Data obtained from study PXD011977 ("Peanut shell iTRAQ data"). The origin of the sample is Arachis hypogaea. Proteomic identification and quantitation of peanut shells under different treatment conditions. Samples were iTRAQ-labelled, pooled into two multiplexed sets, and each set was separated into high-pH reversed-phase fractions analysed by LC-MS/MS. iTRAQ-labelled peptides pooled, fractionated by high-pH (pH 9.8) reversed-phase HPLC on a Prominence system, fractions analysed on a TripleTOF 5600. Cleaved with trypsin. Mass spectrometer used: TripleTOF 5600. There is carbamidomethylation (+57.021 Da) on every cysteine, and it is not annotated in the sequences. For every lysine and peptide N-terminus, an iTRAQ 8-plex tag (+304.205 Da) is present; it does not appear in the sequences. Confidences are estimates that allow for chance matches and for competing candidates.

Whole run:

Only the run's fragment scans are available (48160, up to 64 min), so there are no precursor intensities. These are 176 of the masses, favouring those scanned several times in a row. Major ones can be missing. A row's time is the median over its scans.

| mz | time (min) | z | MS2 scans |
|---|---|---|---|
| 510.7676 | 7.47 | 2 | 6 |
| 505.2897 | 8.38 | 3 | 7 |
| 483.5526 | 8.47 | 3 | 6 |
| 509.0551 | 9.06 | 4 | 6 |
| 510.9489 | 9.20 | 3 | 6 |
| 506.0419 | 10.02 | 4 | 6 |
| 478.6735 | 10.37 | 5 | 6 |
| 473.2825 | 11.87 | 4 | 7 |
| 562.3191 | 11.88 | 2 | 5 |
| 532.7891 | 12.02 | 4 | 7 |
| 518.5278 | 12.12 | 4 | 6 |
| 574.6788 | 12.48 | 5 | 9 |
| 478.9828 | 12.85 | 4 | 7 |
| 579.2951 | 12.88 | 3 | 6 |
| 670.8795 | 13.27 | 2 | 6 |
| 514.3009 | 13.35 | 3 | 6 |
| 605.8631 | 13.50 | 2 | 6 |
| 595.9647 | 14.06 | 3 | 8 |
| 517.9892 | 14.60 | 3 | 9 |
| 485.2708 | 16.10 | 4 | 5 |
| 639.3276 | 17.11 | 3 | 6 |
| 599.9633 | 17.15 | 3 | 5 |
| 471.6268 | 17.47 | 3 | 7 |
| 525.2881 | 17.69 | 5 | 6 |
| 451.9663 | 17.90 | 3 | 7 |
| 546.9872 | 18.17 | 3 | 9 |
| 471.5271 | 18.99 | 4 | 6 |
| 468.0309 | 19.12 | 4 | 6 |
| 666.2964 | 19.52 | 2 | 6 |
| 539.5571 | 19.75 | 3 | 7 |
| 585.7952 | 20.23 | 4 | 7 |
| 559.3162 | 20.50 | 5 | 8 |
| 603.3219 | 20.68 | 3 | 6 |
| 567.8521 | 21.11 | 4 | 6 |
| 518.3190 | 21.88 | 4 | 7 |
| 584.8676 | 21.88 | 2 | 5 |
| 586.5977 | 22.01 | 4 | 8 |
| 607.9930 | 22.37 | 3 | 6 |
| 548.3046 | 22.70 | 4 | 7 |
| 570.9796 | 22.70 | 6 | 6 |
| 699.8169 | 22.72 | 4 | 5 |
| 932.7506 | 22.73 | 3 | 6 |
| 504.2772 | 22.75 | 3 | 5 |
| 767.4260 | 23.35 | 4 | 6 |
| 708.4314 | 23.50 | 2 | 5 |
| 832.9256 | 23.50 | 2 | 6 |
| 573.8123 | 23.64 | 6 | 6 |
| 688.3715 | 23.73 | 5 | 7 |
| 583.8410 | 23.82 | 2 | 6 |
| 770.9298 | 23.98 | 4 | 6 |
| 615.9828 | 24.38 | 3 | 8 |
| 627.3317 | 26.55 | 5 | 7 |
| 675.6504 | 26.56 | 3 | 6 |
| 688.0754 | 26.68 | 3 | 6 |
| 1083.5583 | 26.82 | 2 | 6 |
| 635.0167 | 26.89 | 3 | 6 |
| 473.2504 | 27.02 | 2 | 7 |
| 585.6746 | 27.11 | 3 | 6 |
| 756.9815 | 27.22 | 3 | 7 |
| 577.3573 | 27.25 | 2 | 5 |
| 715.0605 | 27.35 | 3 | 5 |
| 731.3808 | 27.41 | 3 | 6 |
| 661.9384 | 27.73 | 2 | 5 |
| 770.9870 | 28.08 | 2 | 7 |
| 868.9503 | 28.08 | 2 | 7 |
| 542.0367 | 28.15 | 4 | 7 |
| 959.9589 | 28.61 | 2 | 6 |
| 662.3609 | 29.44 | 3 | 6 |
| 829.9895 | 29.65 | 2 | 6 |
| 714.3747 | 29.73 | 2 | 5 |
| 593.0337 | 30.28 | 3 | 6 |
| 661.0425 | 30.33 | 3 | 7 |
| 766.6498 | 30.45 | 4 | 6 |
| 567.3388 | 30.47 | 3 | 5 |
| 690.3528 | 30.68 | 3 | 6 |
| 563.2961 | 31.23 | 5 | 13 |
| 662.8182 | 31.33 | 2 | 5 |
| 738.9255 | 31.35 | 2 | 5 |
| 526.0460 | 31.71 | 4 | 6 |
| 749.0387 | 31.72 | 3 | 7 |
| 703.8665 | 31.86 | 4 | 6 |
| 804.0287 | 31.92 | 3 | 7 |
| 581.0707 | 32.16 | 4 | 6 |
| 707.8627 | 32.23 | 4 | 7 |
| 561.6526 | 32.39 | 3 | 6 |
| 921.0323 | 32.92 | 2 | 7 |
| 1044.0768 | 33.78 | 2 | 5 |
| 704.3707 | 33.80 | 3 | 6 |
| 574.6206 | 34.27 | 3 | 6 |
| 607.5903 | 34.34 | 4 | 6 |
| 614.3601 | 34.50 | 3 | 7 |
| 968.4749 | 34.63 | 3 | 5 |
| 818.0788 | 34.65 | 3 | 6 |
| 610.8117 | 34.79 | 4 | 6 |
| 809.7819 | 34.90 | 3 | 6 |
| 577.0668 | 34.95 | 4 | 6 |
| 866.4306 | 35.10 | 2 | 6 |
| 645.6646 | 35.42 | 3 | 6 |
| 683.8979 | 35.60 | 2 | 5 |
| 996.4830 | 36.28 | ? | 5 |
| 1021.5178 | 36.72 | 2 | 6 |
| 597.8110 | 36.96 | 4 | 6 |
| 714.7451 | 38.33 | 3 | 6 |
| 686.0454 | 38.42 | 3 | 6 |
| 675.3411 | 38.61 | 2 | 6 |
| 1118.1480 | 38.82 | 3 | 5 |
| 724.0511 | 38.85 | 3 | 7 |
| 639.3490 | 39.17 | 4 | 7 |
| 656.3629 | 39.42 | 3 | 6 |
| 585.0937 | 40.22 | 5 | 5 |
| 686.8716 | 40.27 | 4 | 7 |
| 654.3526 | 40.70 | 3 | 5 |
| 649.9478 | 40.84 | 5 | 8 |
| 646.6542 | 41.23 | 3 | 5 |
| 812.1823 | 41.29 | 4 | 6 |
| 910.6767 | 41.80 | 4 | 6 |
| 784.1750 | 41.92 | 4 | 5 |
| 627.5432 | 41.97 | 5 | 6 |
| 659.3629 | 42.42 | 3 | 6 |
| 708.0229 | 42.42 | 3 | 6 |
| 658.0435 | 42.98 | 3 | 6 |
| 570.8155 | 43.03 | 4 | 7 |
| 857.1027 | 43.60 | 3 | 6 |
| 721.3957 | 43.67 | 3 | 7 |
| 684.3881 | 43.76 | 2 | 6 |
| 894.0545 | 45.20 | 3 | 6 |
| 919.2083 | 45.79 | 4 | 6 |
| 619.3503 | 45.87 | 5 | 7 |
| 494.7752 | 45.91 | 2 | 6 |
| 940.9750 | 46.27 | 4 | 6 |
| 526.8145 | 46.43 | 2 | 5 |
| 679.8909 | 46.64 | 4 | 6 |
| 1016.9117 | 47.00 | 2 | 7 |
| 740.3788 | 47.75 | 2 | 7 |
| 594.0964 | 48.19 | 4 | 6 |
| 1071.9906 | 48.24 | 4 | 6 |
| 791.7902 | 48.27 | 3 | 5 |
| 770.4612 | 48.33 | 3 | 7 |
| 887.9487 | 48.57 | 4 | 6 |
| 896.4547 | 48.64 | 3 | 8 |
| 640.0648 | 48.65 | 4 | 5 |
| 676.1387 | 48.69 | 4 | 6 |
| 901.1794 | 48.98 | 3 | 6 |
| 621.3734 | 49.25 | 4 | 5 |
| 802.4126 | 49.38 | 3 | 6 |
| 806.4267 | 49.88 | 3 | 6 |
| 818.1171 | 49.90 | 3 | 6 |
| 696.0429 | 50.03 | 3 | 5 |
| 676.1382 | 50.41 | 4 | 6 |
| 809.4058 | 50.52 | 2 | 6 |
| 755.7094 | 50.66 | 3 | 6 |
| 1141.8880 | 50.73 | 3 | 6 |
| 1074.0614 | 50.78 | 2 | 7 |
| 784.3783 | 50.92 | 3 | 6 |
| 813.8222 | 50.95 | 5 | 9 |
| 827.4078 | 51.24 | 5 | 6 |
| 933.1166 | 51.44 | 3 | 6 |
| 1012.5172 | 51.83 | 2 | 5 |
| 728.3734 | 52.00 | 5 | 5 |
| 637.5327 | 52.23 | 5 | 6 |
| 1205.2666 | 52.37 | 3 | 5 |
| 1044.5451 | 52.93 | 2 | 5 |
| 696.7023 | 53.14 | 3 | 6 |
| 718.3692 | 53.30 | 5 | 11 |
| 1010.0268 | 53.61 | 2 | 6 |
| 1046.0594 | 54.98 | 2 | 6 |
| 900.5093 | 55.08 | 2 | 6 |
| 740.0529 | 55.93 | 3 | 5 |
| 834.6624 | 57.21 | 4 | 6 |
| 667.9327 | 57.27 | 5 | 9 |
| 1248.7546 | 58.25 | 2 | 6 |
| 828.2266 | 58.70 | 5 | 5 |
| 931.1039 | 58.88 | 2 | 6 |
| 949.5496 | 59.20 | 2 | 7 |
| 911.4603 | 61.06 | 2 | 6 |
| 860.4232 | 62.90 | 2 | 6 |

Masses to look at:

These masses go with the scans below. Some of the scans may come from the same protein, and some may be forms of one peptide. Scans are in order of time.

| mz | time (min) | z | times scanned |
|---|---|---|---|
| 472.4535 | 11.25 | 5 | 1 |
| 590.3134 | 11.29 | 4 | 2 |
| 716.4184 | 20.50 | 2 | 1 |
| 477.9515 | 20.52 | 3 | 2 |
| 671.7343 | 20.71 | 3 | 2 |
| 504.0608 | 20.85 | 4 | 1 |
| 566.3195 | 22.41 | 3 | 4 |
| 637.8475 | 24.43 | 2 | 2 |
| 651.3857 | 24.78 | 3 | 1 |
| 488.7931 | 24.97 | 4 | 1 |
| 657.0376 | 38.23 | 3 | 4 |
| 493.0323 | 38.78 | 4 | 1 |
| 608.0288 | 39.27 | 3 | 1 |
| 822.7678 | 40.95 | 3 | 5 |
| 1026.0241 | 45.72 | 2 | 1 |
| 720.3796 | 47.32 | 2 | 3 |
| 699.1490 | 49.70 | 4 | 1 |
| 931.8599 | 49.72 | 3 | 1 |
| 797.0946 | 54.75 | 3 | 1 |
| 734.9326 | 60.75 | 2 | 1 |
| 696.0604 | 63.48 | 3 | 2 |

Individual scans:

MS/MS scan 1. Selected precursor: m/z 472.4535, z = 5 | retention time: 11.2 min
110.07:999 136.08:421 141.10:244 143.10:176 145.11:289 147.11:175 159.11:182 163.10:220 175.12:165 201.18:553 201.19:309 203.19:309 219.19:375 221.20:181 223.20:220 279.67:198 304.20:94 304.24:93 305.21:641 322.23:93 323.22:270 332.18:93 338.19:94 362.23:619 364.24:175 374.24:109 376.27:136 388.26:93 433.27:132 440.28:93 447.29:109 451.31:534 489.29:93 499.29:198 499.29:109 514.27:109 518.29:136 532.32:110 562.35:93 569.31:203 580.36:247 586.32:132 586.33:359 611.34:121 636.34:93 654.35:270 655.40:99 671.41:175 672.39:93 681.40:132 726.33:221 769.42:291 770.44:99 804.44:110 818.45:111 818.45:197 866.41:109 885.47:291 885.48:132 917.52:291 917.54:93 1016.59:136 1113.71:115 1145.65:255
Assignment: GHSLADPDELRDPAEK 0.90
From: Pyruvate dehydrogenase E1 component subunit alpha (Ahy_A02g009653, A0A445EHL8)
Assigned peaks:
  110.07 immonium H
  305.21 intact tag
  362.23 b_1+
  451.31 y_1+
  499.29 b_2+
  562.35 y_2-H2O+
  580.36 y_2+
  586.32 b_3+
  681.40 b_4-H2O+
  770.44 b_5+
  885.47 b_6+

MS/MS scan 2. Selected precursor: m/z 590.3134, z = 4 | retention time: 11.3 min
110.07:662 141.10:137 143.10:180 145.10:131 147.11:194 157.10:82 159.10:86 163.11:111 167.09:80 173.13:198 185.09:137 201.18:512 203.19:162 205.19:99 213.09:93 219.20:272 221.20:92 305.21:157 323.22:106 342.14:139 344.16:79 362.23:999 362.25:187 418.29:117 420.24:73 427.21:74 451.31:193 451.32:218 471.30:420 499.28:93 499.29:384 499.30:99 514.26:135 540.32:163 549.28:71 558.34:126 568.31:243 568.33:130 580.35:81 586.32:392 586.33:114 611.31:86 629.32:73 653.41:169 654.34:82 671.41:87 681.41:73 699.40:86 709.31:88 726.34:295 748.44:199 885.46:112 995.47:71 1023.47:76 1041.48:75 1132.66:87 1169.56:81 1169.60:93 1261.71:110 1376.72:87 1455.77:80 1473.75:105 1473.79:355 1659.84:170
The same neutral mass as scan 1, in a different charge state and at about the same time. Recurring here: scan 1's b_1+, b_2+, b_3+, b_6+ and y_2+.
Assignment: GHSLADPDELRDPAEK 0.99
From: Pyruvate dehydrogenase E1 component subunit alpha (Ahy_A02g009653, A0A445EHL8)
Assigned peaks:
  110.07 immonium H
  185.09 int DP-CO
  213.09 int DP
  305.21 intact tag
  362.23 b_1+
  451.32 y_1+
  471.30 a_2+
  499.29 b_2+
  514.26 int DELR
  549.28 b_8++
  558.34 a_3+
  568.31 b_3-H2O+
  580.35 y_2+
  586.32 b_3+
  611.31 int PDELR
  671.41 a_4+
  681.41 b_4-H2O+
  699.40 b_4+
  726.34 int PDELRD
  748.44 y_4+
  885.46 b_6+
  1132.66 y_7+
  1261.71 y_8+
  1376.72 y_9+
  1455.77 y_10-H2O+
  1473.79 y_10+
  1659.84 y_12+

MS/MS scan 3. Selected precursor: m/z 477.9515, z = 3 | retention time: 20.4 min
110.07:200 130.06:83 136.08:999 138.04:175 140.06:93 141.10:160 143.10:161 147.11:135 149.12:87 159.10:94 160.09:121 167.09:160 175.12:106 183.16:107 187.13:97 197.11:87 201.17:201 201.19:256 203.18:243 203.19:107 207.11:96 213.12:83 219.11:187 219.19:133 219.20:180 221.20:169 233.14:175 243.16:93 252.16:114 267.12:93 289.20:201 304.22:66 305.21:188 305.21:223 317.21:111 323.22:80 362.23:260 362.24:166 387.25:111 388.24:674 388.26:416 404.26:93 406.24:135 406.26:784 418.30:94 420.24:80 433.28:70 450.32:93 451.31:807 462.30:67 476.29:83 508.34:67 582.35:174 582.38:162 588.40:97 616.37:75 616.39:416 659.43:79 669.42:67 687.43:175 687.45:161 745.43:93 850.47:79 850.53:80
Assignment: TPLAYMK 0.98
From: ATP synthase subunit delta', mitochondrial (DS421_19g648370, A0A6B9V7J1)
Assigned peaks:
  136.08 immonium Y
  305.21 intact tag
  406.26 b_1+
  451.31 y_1+
  582.35 y_2+
  588.40 a_3+
  616.39 b_3+
  659.43 a_4+
  669.42 b_4-H2O+
  687.43 b_4+
  745.43 y_3+

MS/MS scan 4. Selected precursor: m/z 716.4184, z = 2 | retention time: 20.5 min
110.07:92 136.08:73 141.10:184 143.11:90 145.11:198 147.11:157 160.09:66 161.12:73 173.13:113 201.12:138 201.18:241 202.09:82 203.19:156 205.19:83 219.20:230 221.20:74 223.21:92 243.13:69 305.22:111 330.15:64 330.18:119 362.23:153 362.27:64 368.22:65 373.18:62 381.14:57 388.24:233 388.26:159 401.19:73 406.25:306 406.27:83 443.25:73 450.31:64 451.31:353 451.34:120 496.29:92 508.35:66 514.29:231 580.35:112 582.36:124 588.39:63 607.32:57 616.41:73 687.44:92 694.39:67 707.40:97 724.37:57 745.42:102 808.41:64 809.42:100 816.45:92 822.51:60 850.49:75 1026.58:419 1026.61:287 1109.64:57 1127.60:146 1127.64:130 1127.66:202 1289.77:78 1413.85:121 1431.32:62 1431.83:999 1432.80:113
The same neutral mass as scan 3, at another charge and at about the same time. Shared peaks include scan 3's b_1+, b_4+, y_1+ and y_3+.
Assignment: TPLAYMK 0.85
From: ATP synthase subunit delta', mitochondrial (DS421_19g648370, A0A6B9V7J1)
Assigned peaks:
  406.25 b_1+
  451.31 y_1+
  582.36 y_2+
  588.39 a_3+
  616.41 b_3+
  687.44 b_4+
  745.42 y_3+
  816.45 y_4+
  850.49 b_5+
  1026.58 y_6+
  1431.83 precursor+

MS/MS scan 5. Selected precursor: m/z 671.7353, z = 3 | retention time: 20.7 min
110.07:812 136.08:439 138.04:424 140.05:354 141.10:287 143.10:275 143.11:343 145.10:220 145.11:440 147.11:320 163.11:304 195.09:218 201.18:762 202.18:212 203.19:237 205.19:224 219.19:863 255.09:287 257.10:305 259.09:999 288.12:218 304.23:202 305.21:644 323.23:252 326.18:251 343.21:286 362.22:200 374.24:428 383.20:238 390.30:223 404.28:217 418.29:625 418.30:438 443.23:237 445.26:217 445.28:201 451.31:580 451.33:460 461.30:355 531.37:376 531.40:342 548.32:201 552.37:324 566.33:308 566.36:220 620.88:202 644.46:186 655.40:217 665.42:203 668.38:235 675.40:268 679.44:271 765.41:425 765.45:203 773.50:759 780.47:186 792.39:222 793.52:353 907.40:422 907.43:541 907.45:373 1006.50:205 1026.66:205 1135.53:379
Assignment: IILEPGVGHQITK 0.99
From: Peptidase S9 prolyl oligopeptidase catalytic domain-containing protein (Ahy_A10g048149, A0A445B4E2)
Assigned peaks:
  110.07 immonium H
  305.21 intact tag
  390.30 a_1+
  418.29 b_1+
  451.33 y_1+
  531.37 b_2+
  552.37 y_2+
  620.88 y_9++
  644.46 b_3+
  773.50 b_4+
  793.52 y_4+
  1026.66 b_7+

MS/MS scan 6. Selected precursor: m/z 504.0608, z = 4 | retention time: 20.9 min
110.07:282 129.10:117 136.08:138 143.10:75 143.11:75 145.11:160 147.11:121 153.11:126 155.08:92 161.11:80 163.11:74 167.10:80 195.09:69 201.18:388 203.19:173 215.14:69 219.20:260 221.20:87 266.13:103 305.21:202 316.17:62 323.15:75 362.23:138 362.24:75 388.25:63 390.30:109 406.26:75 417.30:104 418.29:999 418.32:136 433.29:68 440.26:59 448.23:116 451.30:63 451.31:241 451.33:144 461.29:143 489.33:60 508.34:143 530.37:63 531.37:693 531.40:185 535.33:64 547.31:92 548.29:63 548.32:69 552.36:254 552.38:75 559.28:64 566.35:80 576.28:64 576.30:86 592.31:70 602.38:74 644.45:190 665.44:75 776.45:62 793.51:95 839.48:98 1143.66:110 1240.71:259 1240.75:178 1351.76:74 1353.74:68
The same neutral mass as scan 5, in a different charge state and at about the same time. The peaks in common include scan 5's b_1+, b_2+, b_3+, y_2+ and y_4+.
Assignment: IILEPGVGHQITK 0.99
From: Peptidase S9 prolyl oligopeptidase catalytic domain-containing protein (Ahy_A10g048149, A0A445B4E2)
Assigned peaks:
  110.07 immonium H
  388.25 y_4-H2O++
  390.30 a_1+
  418.29 b_1+
  451.31 y_1+
  531.37 b_2+
  535.33 y_2-NH3+
  552.36 y_2+
  644.45 b_3+
  665.44 y_3+
  793.51 y_4+
  1143.66 y_8+
  1240.75 y_9+
  1351.76 y_10-H2O+

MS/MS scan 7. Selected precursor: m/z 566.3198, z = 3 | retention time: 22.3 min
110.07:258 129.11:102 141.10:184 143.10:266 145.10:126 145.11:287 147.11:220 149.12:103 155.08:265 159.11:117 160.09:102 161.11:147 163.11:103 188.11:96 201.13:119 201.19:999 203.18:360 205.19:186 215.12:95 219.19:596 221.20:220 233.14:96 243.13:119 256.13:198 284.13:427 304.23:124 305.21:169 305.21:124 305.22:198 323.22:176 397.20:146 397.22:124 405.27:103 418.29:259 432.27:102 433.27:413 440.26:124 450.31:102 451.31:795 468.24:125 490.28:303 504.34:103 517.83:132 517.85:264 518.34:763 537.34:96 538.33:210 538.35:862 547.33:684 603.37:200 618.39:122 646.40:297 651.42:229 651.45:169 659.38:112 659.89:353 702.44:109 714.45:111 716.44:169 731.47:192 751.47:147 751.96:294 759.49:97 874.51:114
Assignment: IEVLDEENK 0.85
From: Bet v I/Major latex protein domain-containing protein (Ahy_A07g031750, A0A445C4Y7)
Assigned peaks:
  305.21 intact tag
  418.29 b_1+
  451.31 y_1+
  547.33 b_2+
  646.40 b_3+
  759.49 b_4+
  874.51 b_5+

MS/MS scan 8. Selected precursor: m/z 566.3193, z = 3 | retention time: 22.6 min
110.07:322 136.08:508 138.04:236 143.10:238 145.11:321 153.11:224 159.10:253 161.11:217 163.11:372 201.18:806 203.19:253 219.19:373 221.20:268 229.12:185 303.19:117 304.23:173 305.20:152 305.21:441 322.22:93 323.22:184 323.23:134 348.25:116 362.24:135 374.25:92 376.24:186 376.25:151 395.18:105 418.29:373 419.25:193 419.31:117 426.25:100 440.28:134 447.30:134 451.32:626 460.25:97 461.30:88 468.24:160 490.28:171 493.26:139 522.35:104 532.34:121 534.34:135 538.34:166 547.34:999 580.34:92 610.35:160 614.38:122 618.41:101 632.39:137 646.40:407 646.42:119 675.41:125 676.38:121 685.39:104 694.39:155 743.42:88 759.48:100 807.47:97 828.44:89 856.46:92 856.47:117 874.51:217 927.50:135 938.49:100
Same precursor as scan 7 and at about the same time. Recurring here: scan 7's b_1+, b_2+, b_3+, b_4+, b_5+ and y_1+.
Assignment: IEVLDEENK 0.98
From: Bet v I/Major latex protein domain-containing protein (Ahy_A07g031750, A0A445C4Y7)
Assigned peaks:
  418.29 b_1+
  451.32 y_1+
  547.34 b_2+
  618.41 a_3+
  646.40 b_3+
  676.38 y_3-H2O+
  694.39 y_3+
  759.48 b_4+
  874.51 b_5+
  938.49 y_5+

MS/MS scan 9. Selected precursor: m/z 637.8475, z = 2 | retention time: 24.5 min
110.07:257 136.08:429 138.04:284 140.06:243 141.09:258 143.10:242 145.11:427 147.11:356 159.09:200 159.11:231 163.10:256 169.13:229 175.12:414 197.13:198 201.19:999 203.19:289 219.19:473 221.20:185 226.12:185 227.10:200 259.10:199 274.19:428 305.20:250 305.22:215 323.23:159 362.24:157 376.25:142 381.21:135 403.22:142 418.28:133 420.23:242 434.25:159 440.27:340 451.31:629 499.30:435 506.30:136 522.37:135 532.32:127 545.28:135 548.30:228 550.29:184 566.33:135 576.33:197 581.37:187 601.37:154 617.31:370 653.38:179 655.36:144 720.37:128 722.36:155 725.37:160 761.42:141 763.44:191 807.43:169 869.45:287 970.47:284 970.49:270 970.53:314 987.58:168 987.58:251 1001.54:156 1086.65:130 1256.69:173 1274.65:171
Assignment: TFTAFEVR 0.90
From: Methylglutaconyl-CoA hydratase (Ahy_Scaffold1g107081, A0A444WUL5)
Assigned peaks:
  175.12 y_1+
  274.19 y_2+
  550.29 y_4+
  869.45 y_7+
  1001.54 b_6+

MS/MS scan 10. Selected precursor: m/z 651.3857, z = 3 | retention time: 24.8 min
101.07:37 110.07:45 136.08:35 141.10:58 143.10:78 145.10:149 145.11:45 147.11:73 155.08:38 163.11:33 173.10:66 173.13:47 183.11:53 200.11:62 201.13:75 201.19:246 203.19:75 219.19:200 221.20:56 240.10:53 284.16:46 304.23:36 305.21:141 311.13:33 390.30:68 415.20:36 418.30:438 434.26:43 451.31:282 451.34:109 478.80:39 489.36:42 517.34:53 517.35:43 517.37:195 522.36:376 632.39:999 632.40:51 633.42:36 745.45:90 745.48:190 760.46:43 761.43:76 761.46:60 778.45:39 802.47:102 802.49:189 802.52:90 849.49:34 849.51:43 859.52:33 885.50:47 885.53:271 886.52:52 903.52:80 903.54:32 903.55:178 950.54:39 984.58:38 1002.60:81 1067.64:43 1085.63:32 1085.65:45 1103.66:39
Assignment: LVDIGTVTAQQAK 0.99
From: NADH dehydrogenase [ubiquinone] iron-sulfur protein 2 (nad7, A0A8F2YV05)
Assigned peaks:
  305.21 intact tag
  390.30 a_1+
  418.30 b_1+
  451.31 y_1+
  489.36 a_2+
  517.37 b_2+
  522.36 y_2+
  632.39 b_3+
  745.48 b_4+
  760.46 y_4-H2O+
  802.49 b_5+
  849.51 y_5+
  885.53 b_6-H2O+
  903.54 b_6+
  950.54 y_6+
  1002.60 b_7+
  1085.65 b_8-H2O+
  1103.66 b_8+

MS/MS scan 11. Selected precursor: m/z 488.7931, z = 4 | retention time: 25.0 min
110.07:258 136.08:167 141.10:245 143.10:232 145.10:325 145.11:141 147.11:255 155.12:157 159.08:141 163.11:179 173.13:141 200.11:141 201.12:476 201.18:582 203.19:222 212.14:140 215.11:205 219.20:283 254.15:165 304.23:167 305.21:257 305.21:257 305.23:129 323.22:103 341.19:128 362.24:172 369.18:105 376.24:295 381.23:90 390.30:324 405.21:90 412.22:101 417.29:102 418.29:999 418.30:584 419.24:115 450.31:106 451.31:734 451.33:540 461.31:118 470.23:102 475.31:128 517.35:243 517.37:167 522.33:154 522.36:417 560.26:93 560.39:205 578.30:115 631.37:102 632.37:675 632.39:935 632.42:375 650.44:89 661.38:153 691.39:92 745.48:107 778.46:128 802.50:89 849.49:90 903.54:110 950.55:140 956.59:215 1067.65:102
The same neutral mass as scan 10, at another charge and at about the same time. Recurring here: that scan's b_2+, b_3+, b_4+, b_5+, b_6+, y_1+, y_2+ and y_6+.
Assignment: LVDIGTVTAQQAK 0.99
From: NADH dehydrogenase [ubiquinone] iron-sulfur protein 2 (nad7, A0A8F2YV05)
Assigned peaks:
  305.21 intact tag
  381.23 y_4-NH3++
  390.30 a_1+
  418.30 b_1+
  451.31 y_1+
  517.37 b_2+
  522.36 y_2+
  632.39 b_3+
  745.48 b_4+
  778.46 y_4+
  802.50 b_5+
  903.54 b_6+
  950.55 y_6+

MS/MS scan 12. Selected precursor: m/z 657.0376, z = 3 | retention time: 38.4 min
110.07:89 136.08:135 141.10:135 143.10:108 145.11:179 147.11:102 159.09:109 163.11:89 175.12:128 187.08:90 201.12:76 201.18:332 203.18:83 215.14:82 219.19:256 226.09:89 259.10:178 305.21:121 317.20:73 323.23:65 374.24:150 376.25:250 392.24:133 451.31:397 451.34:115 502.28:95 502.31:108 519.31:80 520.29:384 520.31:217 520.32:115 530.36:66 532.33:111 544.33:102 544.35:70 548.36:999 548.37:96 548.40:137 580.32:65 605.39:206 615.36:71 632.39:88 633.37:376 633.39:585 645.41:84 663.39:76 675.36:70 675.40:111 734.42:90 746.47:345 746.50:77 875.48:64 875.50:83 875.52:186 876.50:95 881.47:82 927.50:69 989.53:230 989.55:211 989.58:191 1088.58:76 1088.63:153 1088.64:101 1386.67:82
Assignment: SQLLENVFADPK 0.99
From: Pyruvate dehydrogenase E1 component subunit alpha (Ahy_A02g009653, A0A445EHL8)
Assigned peaks:
  392.24 b_1+
  520.31 b_2+
  530.36 y_2-H2O+
  548.37 y_2+
  605.39 a_3+
  633.39 b_3+
  663.39 y_3+
  746.47 b_4+
  875.52 b_5+
  989.55 b_6+
  1088.63 b_7+

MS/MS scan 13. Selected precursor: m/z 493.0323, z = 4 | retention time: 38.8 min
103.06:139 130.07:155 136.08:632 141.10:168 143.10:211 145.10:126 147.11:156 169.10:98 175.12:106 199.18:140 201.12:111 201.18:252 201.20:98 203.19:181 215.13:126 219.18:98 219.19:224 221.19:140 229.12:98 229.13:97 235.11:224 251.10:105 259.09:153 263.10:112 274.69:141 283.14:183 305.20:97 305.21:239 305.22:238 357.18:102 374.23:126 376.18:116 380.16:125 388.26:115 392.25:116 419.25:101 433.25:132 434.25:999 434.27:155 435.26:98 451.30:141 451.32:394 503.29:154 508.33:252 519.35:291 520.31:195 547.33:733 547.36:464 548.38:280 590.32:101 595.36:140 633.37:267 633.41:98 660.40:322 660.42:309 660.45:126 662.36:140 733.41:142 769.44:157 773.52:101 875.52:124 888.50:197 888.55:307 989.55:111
Same neutral mass as scan 12, in a different charge state and at about the same time. Recurring here: that scan's b_1+, b_2+, b_5+, b_6+ and y_2+.
Assignment: SQLLENVFADPK 0.90
From: Pyruvate dehydrogenase E1 component subunit alpha (Ahy_A02g009653, A0A445EHL8)
Assigned peaks:
  274.69 y_2++
  305.22 intact tag
  392.25 b_1+
  451.32 y_1+
  520.31 b_2+
  548.38 y_2+
  875.52 b_5+
  989.55 b_6+

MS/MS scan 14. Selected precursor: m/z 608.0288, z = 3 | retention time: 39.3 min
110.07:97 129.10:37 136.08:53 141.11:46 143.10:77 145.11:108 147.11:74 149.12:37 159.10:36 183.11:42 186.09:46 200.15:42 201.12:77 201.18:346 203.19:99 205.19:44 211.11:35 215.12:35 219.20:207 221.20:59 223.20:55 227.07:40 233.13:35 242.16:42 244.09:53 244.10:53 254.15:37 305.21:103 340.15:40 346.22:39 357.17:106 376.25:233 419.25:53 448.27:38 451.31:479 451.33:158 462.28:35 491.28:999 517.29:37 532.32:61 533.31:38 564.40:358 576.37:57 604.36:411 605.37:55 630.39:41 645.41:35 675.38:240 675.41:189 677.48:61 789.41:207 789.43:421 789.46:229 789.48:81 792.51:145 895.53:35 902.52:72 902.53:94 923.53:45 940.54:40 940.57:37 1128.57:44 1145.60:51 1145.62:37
Assignment: ADIANLQDLLK 0.99
From: Peptidase S9 prolyl oligopeptidase catalytic domain-containing protein (Ahy_A10g048149, A0A445B4E2)
Assigned peaks:
  244.09 int QD
  305.21 intact tag
  357.17 int LQD
  376.25 b_1+
  451.31 y_1+
  491.28 b_2+
  564.40 y_2+
  576.37 a_3+
  604.36 b_3+
  675.41 b_4+
  677.48 y_3+
  789.43 b_5+
  792.51 y_4+
  902.52 b_6+
  1128.57 b_8-NH3+
  1145.62 b_8+

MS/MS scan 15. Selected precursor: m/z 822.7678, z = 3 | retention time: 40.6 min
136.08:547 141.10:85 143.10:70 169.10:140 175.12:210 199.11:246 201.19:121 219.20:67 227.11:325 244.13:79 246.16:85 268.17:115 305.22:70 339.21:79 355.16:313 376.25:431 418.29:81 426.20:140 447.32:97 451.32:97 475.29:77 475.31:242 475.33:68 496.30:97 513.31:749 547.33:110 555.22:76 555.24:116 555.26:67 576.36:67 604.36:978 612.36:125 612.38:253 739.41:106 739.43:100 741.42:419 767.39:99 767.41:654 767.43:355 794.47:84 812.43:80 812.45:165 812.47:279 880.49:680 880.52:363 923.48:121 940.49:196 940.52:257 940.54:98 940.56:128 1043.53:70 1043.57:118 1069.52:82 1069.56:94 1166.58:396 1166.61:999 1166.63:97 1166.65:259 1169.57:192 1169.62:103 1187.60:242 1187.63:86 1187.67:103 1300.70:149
Assignment: AVEYLYSGIPEQAEVPAVAR 0.99
From: DNA repair protein RAD23 (Ahy_A04g017094, A0A445D9W3)
Assigned peaks:
  136.08 immonium Y
  141.10 int PA-CO
  169.10 int PA
  175.12 y_1+
  246.16 y_2+
  355.16 int PEQ
  376.25 b_1+
  426.20 int PEQA
  447.32 a_2+
  475.31 b_2+
  496.30 y_5-NH3+
  513.31 y_5+
  555.24 int PEQAE
  576.36 a_3+
  604.36 b_3+
  612.38 y_6+
  739.43 a_4+
  741.42 y_7+
  767.43 b_4+
  812.47 y_8+
  880.52 b_5+
  923.48 y_9-NH3+
  940.52 y_9+
  1043.57 b_6+
  1069.56 y_10+
  1166.61 y_11+
  1169.62 b_8-H2O+
  1187.63 b_8+
  1300.70 b_9+

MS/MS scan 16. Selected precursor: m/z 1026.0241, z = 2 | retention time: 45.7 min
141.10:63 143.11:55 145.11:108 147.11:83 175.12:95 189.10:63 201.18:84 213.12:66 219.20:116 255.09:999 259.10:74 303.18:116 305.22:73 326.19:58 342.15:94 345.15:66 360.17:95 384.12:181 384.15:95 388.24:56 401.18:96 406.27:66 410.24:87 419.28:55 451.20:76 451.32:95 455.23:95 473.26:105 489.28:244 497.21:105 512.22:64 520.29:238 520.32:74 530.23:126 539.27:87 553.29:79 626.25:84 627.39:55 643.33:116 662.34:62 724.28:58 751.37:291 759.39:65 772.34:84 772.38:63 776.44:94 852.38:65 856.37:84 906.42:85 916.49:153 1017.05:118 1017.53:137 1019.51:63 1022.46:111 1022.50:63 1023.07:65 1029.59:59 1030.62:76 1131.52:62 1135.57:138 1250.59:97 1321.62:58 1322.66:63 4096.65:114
Assignment: TNPLADIGVDFDSINR 0.90
From: ENTH domain-containing protein (Ahy_A04g017069, A0A445D9U4)
Assigned peaks:
  175.12 y_1+
  489.28 y_4+
  751.37 y_6+
  916.49 b_6+
  1017.05 precursor-H2O++
  1017.53 precursor-NH3++
  1022.50 y_9+
  1029.59 b_7+
  1135.57 y_10+
  1250.59 y_11+
  1321.62 y_12+

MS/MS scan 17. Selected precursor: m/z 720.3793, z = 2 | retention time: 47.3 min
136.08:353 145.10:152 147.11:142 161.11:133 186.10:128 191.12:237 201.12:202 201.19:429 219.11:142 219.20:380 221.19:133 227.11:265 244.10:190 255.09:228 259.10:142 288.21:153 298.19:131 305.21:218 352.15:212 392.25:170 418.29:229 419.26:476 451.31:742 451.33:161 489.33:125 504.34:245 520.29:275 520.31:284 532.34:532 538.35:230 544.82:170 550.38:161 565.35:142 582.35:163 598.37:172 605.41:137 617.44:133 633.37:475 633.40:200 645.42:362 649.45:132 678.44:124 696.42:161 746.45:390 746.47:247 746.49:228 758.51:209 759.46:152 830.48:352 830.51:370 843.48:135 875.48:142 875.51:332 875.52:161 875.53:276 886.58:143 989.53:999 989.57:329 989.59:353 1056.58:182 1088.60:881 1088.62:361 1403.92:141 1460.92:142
Relative to scan 12, this peptide measures about 529.35 Da lighter. Shared peaks include scan 12's b_1+, b_2+, b_3+, b_4+, b_5+, b_6+ and b_7+.
Assignment: SQLLENVFAD 0.80
From: Pyruvate dehydrogenase E1 component subunit alpha (Ahy_A02g009653, A0A445EHL8), if the peptide is right
Assigned peaks:
  352.15 y_3+
  392.25 b_1+
  520.31 b_2+
  633.40 b_3+
  746.47 b_4+
  875.51 b_5+
  989.57 b_6+
  1088.62 b_7+

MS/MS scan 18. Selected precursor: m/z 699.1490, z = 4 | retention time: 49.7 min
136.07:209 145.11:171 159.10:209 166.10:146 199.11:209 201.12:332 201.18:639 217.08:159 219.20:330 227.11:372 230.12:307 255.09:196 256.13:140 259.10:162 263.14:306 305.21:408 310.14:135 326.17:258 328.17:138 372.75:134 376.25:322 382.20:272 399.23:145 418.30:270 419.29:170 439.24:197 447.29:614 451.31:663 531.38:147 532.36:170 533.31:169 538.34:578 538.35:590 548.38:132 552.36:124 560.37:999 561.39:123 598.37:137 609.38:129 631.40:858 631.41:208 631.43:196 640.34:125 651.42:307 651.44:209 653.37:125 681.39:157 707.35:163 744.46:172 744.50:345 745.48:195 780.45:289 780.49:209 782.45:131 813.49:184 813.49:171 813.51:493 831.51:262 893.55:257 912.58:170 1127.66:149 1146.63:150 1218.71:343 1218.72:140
Assignment: AAIAISVSEVTQTPEVLELSK 0.99
From: RNA-binding protein Luc7-like 2 (Ahy_A04g018005, A0A445DCL9)
Assigned peaks:
  326.17 int PEV
  376.25 b_1+
  419.29 a_2+
  447.29 b_2+
  451.31 y_1+
  538.35 y_2+
  560.37 b_3+
  631.41 b_4+
  651.44 y_3+
  681.39 int PEVLEL
  744.50 b_5+
  780.49 y_4+
  813.51 b_6-H2O+
  893.55 y_5+
  912.58 b_7-H2O+
  1218.72 y_8+

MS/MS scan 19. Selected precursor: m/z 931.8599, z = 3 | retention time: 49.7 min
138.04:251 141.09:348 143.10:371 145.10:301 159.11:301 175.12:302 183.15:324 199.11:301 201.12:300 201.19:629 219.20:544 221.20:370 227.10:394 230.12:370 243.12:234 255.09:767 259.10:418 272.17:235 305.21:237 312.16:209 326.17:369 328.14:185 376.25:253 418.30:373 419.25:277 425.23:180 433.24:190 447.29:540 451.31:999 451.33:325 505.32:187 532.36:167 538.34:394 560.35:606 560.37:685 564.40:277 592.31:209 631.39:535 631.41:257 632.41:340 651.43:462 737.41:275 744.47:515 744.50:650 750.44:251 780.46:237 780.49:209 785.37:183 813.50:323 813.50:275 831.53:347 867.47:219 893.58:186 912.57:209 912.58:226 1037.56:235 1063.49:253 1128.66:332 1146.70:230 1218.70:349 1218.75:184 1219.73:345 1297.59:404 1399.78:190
The same neutral mass as scan 18, at another charge and at about the same time. Recurring here: scan 18's b_1+, b_2+, b_3+, b_4+, b_5+, y_3+ and y_8+.
Assignment: AAIAISVSEVTQTPEVLELSK 0.90
From: RNA-binding protein Luc7-like 2 (Ahy_A04g018005, A0A445DCL9)
Assigned peaks:
  376.25 b_1+
  447.29 b_2+
  560.37 b_3+
  631.41 b_4+
  651.43 y_3+
  744.50 b_5+
  813.50 b_6-H2O+
  831.53 b_6+
  912.58 b_7-H2O+
  1128.66 b_9-H2O+
  1218.75 y_8+

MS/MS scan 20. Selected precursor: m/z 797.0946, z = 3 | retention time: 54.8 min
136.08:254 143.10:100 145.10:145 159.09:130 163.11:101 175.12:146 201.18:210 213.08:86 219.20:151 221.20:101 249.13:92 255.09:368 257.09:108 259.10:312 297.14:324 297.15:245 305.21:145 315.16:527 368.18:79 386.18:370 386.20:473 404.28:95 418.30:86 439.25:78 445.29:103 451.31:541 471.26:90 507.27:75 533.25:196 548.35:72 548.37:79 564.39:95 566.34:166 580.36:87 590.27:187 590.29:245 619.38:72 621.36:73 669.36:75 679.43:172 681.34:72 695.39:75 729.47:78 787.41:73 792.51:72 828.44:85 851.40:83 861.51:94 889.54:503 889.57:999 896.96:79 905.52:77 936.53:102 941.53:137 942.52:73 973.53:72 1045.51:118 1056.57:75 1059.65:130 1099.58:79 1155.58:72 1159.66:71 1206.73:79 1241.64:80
Assignment: no reliable match

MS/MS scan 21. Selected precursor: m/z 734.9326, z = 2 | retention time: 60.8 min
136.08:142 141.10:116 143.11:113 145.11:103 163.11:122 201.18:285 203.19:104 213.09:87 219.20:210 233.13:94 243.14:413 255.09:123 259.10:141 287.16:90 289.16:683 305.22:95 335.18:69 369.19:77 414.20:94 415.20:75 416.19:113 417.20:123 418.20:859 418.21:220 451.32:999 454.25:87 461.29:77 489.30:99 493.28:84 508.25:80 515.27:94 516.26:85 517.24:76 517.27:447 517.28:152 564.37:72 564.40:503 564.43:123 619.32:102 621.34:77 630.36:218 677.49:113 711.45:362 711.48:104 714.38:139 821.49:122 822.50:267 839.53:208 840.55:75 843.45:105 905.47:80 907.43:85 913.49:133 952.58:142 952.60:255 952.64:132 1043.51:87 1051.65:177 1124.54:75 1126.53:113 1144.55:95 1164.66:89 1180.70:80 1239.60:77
Assignment: no peptide assigned

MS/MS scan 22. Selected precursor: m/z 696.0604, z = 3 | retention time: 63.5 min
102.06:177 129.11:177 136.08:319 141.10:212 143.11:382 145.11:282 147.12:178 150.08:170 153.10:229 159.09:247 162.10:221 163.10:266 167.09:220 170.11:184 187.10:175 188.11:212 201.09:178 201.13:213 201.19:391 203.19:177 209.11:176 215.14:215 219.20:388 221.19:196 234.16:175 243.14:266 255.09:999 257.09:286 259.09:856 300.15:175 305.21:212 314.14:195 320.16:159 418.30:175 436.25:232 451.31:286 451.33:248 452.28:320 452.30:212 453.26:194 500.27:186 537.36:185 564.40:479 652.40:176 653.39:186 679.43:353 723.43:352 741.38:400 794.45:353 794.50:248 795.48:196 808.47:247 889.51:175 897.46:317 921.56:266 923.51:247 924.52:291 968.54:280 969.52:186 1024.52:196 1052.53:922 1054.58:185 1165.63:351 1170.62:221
Assignment: FLSAAEELIEDLK 0.99
From: DUF7806 domain-containing protein (Ahy_B04g071764, A0A444ZLH4)
Assigned peaks:
  305.21 intact tag
  451.31 y_1+
  452.28 b_1+
  537.36 a_2+
  564.40 y_2+
  652.40 b_3+
  679.43 y_3+
  723.43 b_4+
  794.45 b_5+
  808.47 y_4+
  921.56 y_5+
  923.51 b_6+
  1052.53 b_7+
  1165.63 b_8+

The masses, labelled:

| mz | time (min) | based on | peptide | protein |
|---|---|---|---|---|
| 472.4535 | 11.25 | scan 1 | GHSLADPDELRDPAEK | Pyruvate dehydrogenase E1 component subunit alpha (A0A445EHL8) |
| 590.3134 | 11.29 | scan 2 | GHSLADPDELRDPAEK | Pyruvate dehydrogenase E1 component subunit alpha (A0A445EHL8) |
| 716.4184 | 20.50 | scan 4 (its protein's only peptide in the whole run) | TPLAYMK | ATP synthase subunit delta', mitochondrial (A0A6B9V7J1) (rests on one peptide) |
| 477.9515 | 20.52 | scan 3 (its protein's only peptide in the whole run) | TPLAYMK | ATP synthase subunit delta', mitochondrial (A0A6B9V7J1) (rests on one peptide) |
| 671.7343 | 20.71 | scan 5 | IILEPGVGHQITK | Peptidase S9 prolyl oligopeptidase catalytic domain-containing protein (A0A445B4E2) |
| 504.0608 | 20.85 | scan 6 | IILEPGVGHQITK | Peptidase S9 prolyl oligopeptidase catalytic domain-containing protein (A0A445B4E2) |
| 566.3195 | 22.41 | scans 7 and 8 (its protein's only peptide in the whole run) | IEVLDEENK | Bet v I/Major latex protein domain-containing protein (A0A445C4Y7) (rests on one peptide) |
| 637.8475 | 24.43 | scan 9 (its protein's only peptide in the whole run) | TFTAFEVR | Methylglutaconyl-CoA hydratase (A0A444WUL5) (rests on one peptide) |
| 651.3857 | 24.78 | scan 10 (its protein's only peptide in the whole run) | LVDIGTVTAQQAK | nad7 (rests on one peptide) |
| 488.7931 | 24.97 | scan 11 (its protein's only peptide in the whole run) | LVDIGTVTAQQAK | nad7 (rests on one peptide) |
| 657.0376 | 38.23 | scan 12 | SQLLENVFADPK | Pyruvate dehydrogenase E1 component subunit alpha (A0A445EHL8) |
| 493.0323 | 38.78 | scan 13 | SQLLENVFADPK | Pyruvate dehydrogenase E1 component subunit alpha (A0A445EHL8) |
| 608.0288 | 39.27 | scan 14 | ADIANLQDLLK | Peptidase S9 prolyl oligopeptidase catalytic domain-containing protein (A0A445B4E2) |
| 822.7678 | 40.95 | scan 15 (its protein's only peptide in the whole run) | AVEYLYSGIPEQAEVPAVAR | DNA repair protein RAD23 (A0A445D9W3) (rests on one peptide) |
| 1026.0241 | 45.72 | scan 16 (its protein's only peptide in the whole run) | TNPLADIGVDFDSINR | ENTH domain-containing protein (A0A445D9U4) (rests on one peptide) |
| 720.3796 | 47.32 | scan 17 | SQLLENVFAD (uncertain) | Pyruvate dehydrogenase E1 component subunit alpha (A0A445EHL8), if the peptide is right |
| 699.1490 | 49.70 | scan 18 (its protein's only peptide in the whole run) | AAIAISVSEVTQTPEVLELSK | RNA-binding protein Luc7-like 2 (A0A445DCL9) (rests on one peptide) |
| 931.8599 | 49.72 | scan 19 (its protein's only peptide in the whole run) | AAIAISVSEVTQTPEVLELSK | RNA-binding protein Luc7-like 2 (A0A445DCL9) (rests on one peptide) |
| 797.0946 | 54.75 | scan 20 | unlabelled | - |
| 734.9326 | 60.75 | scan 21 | unlabelled | - |
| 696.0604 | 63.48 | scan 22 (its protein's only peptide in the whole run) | FLSAAEELIEDLK | DUF7806 domain-containing protein (A0A444ZLH4) (rests on one peptide) |

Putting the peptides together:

- Scans 1, 2, 12 and 13: 2 peptides of Pyruvate dehydrogenase E1 component subunit alpha (Ahy_A02g009653, A0A445EHL8). These scans cover residues 2282-2297 and 2351-2362 of its 2386 residues. Scan 17 may belong here too.
- Scans 5, 6 and 14: 2 peptides of Peptidase S9 prolyl oligopeptidase catalytic domain-containing protein (Ahy_A10g048149, A0A445B4E2). These scans cover residues 144-154 and 432-444 of its 475 residues.